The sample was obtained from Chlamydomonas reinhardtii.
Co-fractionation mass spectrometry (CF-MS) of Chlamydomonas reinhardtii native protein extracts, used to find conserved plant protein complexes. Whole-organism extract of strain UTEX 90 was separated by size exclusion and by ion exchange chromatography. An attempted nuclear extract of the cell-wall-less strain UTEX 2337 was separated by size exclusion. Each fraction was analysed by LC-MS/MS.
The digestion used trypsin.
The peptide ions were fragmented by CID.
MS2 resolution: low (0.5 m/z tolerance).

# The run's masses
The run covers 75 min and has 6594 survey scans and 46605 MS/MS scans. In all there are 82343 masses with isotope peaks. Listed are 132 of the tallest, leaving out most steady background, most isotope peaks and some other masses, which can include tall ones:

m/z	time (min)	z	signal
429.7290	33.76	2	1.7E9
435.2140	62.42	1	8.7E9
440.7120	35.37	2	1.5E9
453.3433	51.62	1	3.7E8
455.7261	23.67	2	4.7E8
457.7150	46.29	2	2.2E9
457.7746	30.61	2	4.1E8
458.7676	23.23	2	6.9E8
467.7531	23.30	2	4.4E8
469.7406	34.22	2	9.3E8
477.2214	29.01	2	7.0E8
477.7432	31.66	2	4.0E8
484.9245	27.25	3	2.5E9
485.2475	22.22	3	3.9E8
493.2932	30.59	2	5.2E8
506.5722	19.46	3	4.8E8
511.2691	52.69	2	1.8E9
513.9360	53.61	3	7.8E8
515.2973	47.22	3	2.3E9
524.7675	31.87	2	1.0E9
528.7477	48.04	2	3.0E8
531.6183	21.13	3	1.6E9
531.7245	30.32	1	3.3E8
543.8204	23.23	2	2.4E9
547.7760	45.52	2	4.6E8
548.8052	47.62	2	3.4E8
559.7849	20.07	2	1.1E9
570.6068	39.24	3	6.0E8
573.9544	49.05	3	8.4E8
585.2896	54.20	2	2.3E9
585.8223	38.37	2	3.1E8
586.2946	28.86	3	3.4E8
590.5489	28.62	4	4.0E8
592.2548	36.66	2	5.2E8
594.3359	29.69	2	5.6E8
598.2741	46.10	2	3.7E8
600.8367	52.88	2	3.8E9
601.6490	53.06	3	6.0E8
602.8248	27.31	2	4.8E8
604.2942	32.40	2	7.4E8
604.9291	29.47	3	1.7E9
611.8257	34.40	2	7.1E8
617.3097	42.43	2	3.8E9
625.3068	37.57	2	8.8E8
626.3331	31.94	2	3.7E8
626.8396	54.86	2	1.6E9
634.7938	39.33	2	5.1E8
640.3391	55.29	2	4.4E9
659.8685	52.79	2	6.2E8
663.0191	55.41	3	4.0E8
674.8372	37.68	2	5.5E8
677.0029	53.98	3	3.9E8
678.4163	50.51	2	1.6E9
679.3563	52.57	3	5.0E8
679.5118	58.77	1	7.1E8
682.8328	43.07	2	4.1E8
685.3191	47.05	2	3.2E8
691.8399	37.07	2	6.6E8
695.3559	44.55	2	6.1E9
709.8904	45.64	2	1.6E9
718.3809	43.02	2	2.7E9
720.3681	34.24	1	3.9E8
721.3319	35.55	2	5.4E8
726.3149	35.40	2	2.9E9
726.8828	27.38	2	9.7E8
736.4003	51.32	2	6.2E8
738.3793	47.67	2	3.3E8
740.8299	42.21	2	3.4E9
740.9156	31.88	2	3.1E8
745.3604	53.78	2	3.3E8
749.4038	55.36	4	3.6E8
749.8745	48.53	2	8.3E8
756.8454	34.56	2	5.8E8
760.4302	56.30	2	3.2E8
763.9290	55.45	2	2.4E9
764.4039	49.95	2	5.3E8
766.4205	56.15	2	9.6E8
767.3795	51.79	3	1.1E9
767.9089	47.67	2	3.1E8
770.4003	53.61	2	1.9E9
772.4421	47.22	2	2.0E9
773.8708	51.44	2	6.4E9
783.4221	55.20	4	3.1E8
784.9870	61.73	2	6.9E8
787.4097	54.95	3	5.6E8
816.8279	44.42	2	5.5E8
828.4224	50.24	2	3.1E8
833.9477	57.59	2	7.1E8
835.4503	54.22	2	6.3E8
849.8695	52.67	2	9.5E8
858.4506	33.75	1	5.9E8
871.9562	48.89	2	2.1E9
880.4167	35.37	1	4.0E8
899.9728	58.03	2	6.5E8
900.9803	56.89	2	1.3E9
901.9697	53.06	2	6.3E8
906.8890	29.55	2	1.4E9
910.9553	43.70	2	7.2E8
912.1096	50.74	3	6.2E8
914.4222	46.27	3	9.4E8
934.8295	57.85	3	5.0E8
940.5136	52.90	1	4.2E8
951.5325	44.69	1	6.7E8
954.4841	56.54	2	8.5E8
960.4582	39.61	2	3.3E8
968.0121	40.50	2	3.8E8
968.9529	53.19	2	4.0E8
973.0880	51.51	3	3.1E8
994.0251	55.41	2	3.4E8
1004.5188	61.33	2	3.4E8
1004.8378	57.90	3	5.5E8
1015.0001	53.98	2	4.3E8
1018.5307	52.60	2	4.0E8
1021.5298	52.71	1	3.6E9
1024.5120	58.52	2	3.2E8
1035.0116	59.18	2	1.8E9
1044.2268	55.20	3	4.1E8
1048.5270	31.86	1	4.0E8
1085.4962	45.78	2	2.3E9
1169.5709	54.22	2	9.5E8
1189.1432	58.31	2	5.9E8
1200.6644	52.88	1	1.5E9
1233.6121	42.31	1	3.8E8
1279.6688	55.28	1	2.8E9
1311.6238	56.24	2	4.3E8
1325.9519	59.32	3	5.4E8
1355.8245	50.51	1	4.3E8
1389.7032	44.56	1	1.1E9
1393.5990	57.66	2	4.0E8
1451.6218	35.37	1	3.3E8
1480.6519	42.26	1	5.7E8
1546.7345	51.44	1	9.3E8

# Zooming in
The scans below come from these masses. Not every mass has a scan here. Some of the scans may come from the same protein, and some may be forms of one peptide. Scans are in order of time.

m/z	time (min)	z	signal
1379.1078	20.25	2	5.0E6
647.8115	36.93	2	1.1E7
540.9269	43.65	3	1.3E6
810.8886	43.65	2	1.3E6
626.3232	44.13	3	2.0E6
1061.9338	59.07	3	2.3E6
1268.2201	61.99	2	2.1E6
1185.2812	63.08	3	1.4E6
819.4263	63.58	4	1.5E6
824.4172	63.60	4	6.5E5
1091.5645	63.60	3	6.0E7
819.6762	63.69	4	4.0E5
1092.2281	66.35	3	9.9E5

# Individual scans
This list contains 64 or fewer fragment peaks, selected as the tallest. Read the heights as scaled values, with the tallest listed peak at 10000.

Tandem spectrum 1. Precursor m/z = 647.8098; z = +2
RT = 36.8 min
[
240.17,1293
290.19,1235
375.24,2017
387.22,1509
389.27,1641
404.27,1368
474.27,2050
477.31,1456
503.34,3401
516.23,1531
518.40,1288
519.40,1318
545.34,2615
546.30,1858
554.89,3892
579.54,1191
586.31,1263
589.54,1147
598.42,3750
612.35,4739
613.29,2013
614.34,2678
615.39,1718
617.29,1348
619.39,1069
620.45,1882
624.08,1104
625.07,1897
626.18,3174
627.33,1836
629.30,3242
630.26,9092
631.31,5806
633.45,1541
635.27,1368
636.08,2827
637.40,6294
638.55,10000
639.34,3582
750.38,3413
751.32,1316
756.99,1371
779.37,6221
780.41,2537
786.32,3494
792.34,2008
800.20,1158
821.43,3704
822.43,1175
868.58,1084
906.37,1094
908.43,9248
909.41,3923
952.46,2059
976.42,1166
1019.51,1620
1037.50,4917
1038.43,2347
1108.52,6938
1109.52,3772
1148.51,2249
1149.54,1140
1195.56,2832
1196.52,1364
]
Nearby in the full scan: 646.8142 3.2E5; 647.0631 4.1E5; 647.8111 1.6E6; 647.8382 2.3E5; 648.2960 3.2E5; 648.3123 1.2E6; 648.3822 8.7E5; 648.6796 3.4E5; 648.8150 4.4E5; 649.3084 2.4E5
Peak labels: {"y5": 477.31, "y6 +C(cam)": 637.40, "y7 +I": 750.38, "y8 +A": 821.43, "y9 +M": 952.46, "b5": 474.27, "b6 +A": 545.34, "b10": 976.42, "b12 +AT": 1148.51, "y12^2 or y6-H2O": 619.39, "precursor-H2O^2": 638.55, "y7 13C": 751.32, "y8 13C": 822.43, "b12 13C": 1149.54}
Suggested sequence: GDVAMAIC(cam)SAATK (98%)
From: Uncharacterized protein (CHLRE_14g623000v5, A0A2K3CY49)

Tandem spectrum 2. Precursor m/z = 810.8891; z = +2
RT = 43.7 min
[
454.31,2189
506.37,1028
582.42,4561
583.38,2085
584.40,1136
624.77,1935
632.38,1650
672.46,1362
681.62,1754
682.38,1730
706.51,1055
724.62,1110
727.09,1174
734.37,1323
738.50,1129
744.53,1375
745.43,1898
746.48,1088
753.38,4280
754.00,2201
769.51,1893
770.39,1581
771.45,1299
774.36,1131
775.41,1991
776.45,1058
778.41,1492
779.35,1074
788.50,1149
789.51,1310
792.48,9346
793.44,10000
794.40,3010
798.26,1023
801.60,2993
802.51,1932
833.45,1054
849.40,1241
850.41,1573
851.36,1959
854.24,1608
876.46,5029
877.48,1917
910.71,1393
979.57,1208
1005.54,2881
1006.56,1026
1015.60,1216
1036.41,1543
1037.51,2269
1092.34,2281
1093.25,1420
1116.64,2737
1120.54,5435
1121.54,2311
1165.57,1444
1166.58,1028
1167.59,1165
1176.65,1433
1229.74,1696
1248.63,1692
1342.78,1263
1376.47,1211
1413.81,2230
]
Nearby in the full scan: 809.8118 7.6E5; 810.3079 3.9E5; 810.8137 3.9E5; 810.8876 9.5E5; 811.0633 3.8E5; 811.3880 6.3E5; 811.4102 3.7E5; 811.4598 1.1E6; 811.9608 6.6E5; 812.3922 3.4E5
Peak labels: {"y5": 632.38, "y7 +PF": 876.46, "y8 +E": 1005.54, "y9 +D": 1120.54, "y10 +K": 1248.63, "y11^2 +I": 681.62, "y13^2 +GS": 753.38, "b7": 745.43, "b7 13C": 746.48, "y7 13C": 877.48, "y8 13C": 1006.56, "y9 13C": 1121.54}
Suggested sequence: DGSIKDEPFAWEAR (99%)
From: Uncharacterized protein (CHLRE_11g477850v5, A0A2K3D8G2)

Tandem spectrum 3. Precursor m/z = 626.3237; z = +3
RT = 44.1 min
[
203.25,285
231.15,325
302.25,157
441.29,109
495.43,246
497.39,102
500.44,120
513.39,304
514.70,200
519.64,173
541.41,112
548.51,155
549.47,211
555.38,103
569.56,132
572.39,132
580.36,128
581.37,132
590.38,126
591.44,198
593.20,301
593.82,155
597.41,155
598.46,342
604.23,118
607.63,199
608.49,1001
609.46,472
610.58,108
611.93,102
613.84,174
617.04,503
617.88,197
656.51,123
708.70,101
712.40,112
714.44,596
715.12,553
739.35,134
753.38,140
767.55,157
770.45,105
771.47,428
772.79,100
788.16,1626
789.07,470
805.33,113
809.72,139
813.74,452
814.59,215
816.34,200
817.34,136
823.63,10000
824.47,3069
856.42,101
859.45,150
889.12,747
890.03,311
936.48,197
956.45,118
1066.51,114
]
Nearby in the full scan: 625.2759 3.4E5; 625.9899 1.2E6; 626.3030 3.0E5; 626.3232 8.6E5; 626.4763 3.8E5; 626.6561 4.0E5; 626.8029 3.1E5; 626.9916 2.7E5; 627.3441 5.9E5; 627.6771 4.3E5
Peak labels: {"y7": 816.34, "y9^2 +LV": 514.70, "y13^2": 714.44, "y14^2 +F": 788.16, "y15^2 +A": 823.63, "y15^3": 549.47, "y16^2 +M": 889.12, "y16^3": 593.20, "b2 +VM": 231.15, "y7 13C": 817.34}
Suggested sequence: VMAFGNVELVPEKGEEK with an M+1 precursor (99%)
From: Uncharacterized protein (CHLRE_11g477850v5, A0A2K3D8G2)

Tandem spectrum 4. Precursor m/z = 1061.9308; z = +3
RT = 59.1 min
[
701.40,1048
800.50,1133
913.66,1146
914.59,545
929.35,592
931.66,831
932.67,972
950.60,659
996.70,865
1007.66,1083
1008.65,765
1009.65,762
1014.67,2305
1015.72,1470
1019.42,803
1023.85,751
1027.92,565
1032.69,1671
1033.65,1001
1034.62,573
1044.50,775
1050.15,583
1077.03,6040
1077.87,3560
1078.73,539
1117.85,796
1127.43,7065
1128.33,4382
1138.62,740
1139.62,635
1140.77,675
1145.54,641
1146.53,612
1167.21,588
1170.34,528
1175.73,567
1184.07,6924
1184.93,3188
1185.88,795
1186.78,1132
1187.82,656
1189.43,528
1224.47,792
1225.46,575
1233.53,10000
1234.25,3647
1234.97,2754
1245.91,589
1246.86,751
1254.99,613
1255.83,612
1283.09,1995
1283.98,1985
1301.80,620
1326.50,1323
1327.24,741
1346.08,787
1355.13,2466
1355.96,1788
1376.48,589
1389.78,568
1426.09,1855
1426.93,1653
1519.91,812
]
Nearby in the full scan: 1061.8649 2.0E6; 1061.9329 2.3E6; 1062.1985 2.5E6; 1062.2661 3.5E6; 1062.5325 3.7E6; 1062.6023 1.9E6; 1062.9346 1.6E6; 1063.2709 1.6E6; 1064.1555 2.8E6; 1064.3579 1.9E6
Peak labels: {"y23^2": 1077.03, "y24^2 +T": 1127.43, "y25^2 +L": 1184.07, "y26^2 +V": 1233.53, "y27^2 +V": 1283.09, "y28^2 +S": 1326.50, "y29^2 +G": 1355.13, "b10": 931.66, "b11 +T": 1032.69, "b29^2": 1327.24, "y22-H2O^2": 1019.42, "b8-H2O": 701.40, "b9-H2O": 800.50, "b10-H2O": 913.66, "b11-H2O": 1014.67, "y11 or b13": 1186.78, "b10-H2O 13C": 914.59, "b11-H2O 13C": 1015.72, "b11 13C": 1033.65}
Suggested sequence: GGTFLGSVVLTPGAAGPATASGKPFNLALALLSK (90%)
From: Uncharacterized protein (CHLRE_11g477850v5, A0A2K3D8G2)

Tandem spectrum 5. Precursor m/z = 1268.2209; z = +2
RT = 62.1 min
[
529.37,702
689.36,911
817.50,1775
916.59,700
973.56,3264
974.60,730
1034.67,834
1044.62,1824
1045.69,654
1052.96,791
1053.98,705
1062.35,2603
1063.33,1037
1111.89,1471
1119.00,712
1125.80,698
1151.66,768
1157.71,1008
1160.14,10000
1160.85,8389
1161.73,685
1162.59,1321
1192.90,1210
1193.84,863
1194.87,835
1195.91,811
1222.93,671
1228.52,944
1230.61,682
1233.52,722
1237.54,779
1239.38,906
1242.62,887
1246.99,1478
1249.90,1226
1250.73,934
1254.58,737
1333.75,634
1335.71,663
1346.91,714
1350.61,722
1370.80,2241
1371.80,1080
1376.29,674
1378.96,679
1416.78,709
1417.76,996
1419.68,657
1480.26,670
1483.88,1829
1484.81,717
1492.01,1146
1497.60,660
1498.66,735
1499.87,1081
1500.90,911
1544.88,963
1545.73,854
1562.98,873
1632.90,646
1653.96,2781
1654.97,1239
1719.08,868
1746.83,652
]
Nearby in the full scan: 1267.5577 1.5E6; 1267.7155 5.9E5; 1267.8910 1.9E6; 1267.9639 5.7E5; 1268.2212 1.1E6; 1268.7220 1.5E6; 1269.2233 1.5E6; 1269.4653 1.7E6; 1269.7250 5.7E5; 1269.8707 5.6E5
Peak labels: {"y5": 529.37, "y6 +C(cam)": 689.36, "y7 +Q": 817.50, "y8 +V": 916.59, "y9 +G": 973.56, "y10 +A": 1044.62, "y11 +L": 1157.71, "y13 +VN": 1370.80, "y14 +L": 1483.88, "y16 +GL": 1653.96, "y21^2": 1062.35, "b14": 1378.96, "b15 +L": 1492.01, "b16 +A": 1562.98, "b18 +GV": 1719.08, "b11-H2O": 1034.67, "y9 13C": 974.60, "y10 13C": 1045.69, "y13 13C": 1371.80, "y14 13C": 1484.81, "y16 13C": 1654.97}
Suggested sequence: VSLLPTGTIGLLVNLAGVQC(cam)PSLGR (99%)
From: Uncharacterized protein (CHLRE_11g477850v5, A0A2K3D8G2)

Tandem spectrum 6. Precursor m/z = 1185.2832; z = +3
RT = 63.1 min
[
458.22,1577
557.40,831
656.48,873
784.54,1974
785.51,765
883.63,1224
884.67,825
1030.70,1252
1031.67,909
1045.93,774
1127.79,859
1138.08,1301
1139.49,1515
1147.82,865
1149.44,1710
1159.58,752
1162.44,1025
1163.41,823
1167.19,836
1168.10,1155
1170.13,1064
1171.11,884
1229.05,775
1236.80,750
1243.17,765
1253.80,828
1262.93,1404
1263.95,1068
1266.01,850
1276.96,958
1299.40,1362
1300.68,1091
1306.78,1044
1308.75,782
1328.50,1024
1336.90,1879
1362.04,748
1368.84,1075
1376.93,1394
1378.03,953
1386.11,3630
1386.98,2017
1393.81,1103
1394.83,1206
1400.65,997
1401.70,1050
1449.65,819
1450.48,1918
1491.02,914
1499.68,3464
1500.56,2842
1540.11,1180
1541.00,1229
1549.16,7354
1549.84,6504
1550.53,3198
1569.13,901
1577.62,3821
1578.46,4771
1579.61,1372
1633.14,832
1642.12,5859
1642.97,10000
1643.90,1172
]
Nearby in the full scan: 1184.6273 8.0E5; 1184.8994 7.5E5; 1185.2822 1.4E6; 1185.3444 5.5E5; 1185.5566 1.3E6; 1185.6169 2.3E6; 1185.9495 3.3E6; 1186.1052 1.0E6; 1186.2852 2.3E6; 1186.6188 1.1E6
Peak labels: {"y4": 458.22, "y5 +V": 557.40, "y6 +V": 656.48, "y7 +Q": 784.54, "y8 +V": 883.63, "y9 +F": 1030.70, "y11 +EF": 1306.78, "y12 +S": 1393.81, "b12": 1147.82, "b21^2": 1045.93, "b25^2": 1262.93, "b27^2 +FV": 1386.11, "b29^2 +QV": 1499.68, "b30^2 +V": 1549.16, "b31^2 +G": 1577.62, "b32^2 +E": 1642.12, "y10-H2O": 1159.58, "b25-H2O^2": 1253.80, "b27-H2O^2": 1376.93, "b30-H2O^2": 1540.11, "b32-H2O^2": 1633.14, "y7 13C": 785.51, "y8 13C": 884.67, "y9 13C": 1031.67, "y12 13C": 1394.83}
Suggested sequence: APAAGGRPQEVLQVTVTEVADASEFFVQVVGEPR (90%)
From: Uncharacterized protein (CHLRE_11g477850v5, A0A2K3D8G2)

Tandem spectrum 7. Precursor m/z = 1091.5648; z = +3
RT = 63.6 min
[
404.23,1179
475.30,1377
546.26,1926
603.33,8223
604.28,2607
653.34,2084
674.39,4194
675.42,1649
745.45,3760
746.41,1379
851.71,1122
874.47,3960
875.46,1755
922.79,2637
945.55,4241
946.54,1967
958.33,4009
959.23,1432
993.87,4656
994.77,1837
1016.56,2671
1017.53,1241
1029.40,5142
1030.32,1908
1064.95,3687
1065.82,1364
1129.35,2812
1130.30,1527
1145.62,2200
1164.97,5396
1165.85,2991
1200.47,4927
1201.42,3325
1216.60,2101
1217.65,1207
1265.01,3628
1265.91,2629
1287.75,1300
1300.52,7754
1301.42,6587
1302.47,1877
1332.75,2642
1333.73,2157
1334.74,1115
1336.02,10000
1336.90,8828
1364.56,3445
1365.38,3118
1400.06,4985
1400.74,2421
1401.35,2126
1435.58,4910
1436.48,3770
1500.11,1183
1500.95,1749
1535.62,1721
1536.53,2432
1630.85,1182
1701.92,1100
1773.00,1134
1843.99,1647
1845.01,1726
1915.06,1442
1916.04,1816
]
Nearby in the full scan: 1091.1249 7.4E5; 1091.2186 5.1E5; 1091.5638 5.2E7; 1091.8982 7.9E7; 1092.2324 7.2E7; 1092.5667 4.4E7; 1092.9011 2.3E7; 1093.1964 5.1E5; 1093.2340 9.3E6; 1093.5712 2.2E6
Peak labels: {"y4": 404.23, "y5 +A": 475.30, "y6 +A": 546.26, "y7 +G": 603.33, "y8 +A": 674.39, "y9 +A": 745.45, "y10 +E": 874.47, "y11 +A": 945.55, "y12 +A": 1016.56, "y13 +E": 1145.62, "y14 +A": 1216.60, "y15 +A": 1287.75, "b8": 653.34, "b15": 1332.75, "b18 +GQL": 1630.85, "b19 +A": 1701.92, "b19^2": 851.71, "b20 +A": 1773.00, "b21 +A": 1843.99, "b21^2": 922.79, "b22 +A": 1915.06, "b22^2": 958.33, "b23^2 +A": 993.87, "b24^2 +A": 1029.40, "b25^2 +A": 1064.95, "b26^2 +E": 1129.35, "b27^2 +A": 1164.97, "b28^2 +A": 1200.47, "b29^2 +E": 1265.01, "b30^2 +A": 1300.52, "b31^2 +A": 1336.02, "b32^2 +G": 1364.56, "b33^2 +A": 1400.06, "b34^2 +A": 1435.58, "b35^2 or y34-H2O^2": 1500.11, "b36^2 or y35-H2O^2": 1535.62, "y7 13C": 604.28, "y8 13C": 675.42, "y9 13C": 746.41, "y10 13C": 875.46, "y11 13C": 946.54, "y12 13C": 1017.53, "y14 13C": 1217.65, "b15 13C": 1333.73, "b21 13C": 1845.01, "b22 13C": 1916.04}
Suggested sequence: AGGAGPELPLDLGALGQLAAAAAAAEAAEAAGAAEAGK (99%)
From: phosphoglucomutase (alpha-D-glucose-1,6-bisphosphate-dependent) (CHLRE_03g144707v5, A0A2K3DV69)

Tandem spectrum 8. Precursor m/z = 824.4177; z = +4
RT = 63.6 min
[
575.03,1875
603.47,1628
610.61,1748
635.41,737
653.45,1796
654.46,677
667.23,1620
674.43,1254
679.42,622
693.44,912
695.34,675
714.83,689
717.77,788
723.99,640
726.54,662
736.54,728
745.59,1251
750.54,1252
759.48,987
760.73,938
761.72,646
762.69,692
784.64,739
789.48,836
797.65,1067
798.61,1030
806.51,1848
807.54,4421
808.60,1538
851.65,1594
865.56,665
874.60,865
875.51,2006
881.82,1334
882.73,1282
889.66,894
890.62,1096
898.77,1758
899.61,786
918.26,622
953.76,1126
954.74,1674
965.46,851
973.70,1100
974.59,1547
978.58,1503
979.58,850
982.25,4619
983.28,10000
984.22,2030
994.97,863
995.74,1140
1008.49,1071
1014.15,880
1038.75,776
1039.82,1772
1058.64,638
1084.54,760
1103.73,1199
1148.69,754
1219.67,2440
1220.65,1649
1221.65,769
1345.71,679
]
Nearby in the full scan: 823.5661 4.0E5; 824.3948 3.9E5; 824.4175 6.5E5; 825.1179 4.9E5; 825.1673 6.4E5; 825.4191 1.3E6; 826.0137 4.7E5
Peak labels: nothing assigned
Suggested sequence: unidentified

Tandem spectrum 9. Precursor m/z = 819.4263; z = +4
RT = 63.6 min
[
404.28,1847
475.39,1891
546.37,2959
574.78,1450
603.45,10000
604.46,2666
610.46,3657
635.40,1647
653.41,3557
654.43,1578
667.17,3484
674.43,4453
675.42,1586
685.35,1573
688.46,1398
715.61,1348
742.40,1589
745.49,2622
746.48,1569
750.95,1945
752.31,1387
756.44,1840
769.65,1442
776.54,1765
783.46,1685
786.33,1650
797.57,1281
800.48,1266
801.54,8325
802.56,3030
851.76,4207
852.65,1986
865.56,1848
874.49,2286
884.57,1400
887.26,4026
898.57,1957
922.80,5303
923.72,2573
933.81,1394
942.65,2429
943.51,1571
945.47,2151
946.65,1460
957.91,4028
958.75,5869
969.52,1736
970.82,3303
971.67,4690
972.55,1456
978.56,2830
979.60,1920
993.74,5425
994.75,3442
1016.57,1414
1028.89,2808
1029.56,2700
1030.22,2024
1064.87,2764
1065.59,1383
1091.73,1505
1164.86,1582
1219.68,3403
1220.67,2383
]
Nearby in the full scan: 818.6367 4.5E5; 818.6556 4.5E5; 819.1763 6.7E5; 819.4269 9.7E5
Peak labels: {"y4": 404.28, "y5 +A": 475.39, "y6 +A": 546.37, "y7 +G": 603.45, "y8 +A": 674.43, "y9 +A": 745.49, "y10 +E": 874.49, "y11 +A": 945.47, "y12 +A": 1016.57, "y17^2": 715.61, "y18^2 +A": 750.95, "y22^2": 942.65, "y23^2 +G": 970.82, "b8": 653.41, "b11 +PLD": 978.56, "b14 +LGA": 1219.68, "b19^2": 851.76, "b20^2 +A": 887.26, "b21^2 +A": 922.80, "b22^2 +A": 957.91, "b23^2 +A": 993.74, "b25^2 +AA": 1064.87, "b27^2 +EA": 1164.86, "b8-H2O": 635.40, "b12 or y26^2": 1091.73, "y7 13C": 604.46, "b8 13C": 654.43, "y8 13C": 675.42, "y9 13C": 746.48, "y11 13C": 946.65, "b11 13C": 979.60, "b14 13C": 1220.67}
Suggested sequence: AGGAGPELPLDLGALGQLAAAAAAAEAAEAAGAAEAGK with an M+2 precursor (90%)
From: phosphoglucomutase (alpha-D-glucose-1,6-bisphosphate-dependent) (CHLRE_03g144707v5, A0A2K3DV69)

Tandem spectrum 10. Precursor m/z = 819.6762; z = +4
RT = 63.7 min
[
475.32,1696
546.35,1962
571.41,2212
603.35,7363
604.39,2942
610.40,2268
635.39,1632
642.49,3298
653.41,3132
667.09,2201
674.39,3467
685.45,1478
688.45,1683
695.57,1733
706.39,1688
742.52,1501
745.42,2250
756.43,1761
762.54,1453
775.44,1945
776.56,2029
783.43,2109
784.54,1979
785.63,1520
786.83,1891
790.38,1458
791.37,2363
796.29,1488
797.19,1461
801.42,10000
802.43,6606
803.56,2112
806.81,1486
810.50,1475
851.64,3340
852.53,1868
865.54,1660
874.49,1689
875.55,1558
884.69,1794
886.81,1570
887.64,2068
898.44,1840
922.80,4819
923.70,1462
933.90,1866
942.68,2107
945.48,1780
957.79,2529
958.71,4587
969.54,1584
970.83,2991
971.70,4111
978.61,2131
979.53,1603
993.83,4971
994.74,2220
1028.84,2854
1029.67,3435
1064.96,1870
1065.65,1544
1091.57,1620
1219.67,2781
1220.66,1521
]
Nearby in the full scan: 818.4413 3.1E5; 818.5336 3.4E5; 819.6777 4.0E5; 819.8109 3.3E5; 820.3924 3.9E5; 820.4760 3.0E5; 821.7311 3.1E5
Peak labels: {"y5": 475.32, "y6 +A": 546.35, "y7 +G": 603.35, "y8 +A": 674.39, "y9 +A": 745.42, "y10 +E": 874.49, "y11 +A": 945.48, "y22^2": 942.68, "b8": 653.41, "b11 +PLD": 978.61, "b14 +LGA": 1219.67, "b19^2": 851.64, "b21^2 +AA": 922.80, "b23^2 +AA": 993.83, "b8-H2O": 635.39, "b12 or y26^2": 1091.57, "y7 13C": 604.39, "b11 13C": 979.53, "b14 13C": 1220.66}
Suggested sequence: AGGAGPELPLDLGALGQLAAAAAAAEAAEAAGAAEAGK with an M+3 precursor (85%)
From: phosphoglucomutase (alpha-D-glucose-1,6-bisphosphate-dependent) (CHLRE_03g144707v5, A0A2K3DV69)

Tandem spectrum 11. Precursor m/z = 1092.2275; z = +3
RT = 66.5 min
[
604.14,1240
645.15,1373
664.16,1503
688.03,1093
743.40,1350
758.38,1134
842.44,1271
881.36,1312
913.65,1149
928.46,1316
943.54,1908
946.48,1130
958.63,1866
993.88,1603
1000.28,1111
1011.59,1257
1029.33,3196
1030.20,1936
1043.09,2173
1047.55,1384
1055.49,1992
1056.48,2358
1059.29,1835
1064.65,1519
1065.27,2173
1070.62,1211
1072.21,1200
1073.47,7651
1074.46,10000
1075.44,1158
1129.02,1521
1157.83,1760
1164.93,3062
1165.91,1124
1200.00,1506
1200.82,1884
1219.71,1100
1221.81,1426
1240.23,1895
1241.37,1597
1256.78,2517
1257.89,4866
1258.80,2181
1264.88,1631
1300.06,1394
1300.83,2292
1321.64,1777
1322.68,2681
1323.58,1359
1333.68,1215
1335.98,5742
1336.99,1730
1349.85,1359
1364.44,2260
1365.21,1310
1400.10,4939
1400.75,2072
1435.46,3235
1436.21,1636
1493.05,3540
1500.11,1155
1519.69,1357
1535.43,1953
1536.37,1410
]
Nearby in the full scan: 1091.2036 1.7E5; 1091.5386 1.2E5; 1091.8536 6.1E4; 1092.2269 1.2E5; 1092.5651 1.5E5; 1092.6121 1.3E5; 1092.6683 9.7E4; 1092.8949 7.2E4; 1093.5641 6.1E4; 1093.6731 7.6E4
Peak labels: {"b14": 1219.71, "b22^2": 958.63, "b24^2 +AA": 1029.33, "b25^2 +A": 1065.27, "b27^2 +EA": 1164.93, "b28^2 +A": 1200.82, "b30^2 +EA": 1300.83, "b31^2 +A": 1335.98, "b33^2 +GA": 1400.10, "b34^2 +A": 1435.46, "y11-NH3": 928.46, "b12-H2O": 1073.47}
Suggested sequence: AGGAGPELPLDLGALGQ(deam)LAAAAAAAEAAEAAGAAEAGK with an M+1 precursor (45%); or AGGAGPELPLDLGALGQLAAAAAAAEAAEAAGAAEAGK with an M+2 precursor (5%)
The 1 Da shift has two readings: isotope or deamidation.
From: phosphoglucomutase (alpha-D-glucose-1,6-bisphosphate-dependent) (CHLRE_03g144707v5, A0A2K3DV69), if the peptide is right

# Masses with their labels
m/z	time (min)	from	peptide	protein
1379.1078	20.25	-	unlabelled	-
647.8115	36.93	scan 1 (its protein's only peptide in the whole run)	GDVAMAIC(cam)SAATK	Uncharacterized protein (A0A2K3CY49) (rests on one peptide)
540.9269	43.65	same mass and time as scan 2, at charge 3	DGSIKDEPFAWEAR	Uncharacterized protein (A0A2K3D8G2)
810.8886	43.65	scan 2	DGSIKDEPFAWEAR	Uncharacterized protein (A0A2K3D8G2)
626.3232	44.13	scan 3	VMAFGNVELVPEKGEEK with an M+1 precursor	Uncharacterized protein (A0A2K3D8G2)
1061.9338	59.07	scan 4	GGTFLGSVVLTPGAAGPATASGKPFNLALALLSK	Uncharacterized protein (A0A2K3D8G2)
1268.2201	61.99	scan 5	VSLLPTGTIGLLVNLAGVQC(cam)PSLGR	Uncharacterized protein (A0A2K3D8G2)
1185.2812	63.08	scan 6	APAAGGRPQEVLQVTVTEVADASEFFVQVVGEPR	Uncharacterized protein (A0A2K3D8G2)
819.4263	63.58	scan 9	AGGAGPELPLDLGALGQLAAAAAAAEAAEAAGAAEAGK with an M+2 precursor	phosphoglucomutase (alpha-D-glucose-1,6-bisphosphate-dependent) (A0A2K3DV69)
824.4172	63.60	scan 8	unlabelled	-
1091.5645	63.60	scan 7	AGGAGPELPLDLGALGQLAAAAAAAEAAEAAGAAEAGK	phosphoglucomutase (alpha-D-glucose-1,6-bisphosphate-dependent) (A0A2K3DV69)
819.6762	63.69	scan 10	AGGAGPELPLDLGALGQLAAAAAAAEAAEAAGAAEAGK with an M+3 precursor	phosphoglucomutase (alpha-D-glucose-1,6-bisphosphate-dependent) (A0A2K3DV69)
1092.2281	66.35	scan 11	AGGAGPELPLDLGALGQ(deam)LAAAAAAAEAAEAAGAAEAGK with an M+1 precursor (only a guess)	phosphoglucomutase (alpha-D-glucose-1,6-bisphosphate-dependent) (A0A2K3DV69), if the peptide is right

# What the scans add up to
- Scans 2, 3, 4, 5 and 6: 5 peptides of Uncharacterized protein (CHLRE_11g477850v5, A0A2K3D8G2). These scans cover residues 50-63, 193-217, 487-503, 663-696 and 792-825 of its 1060 residues.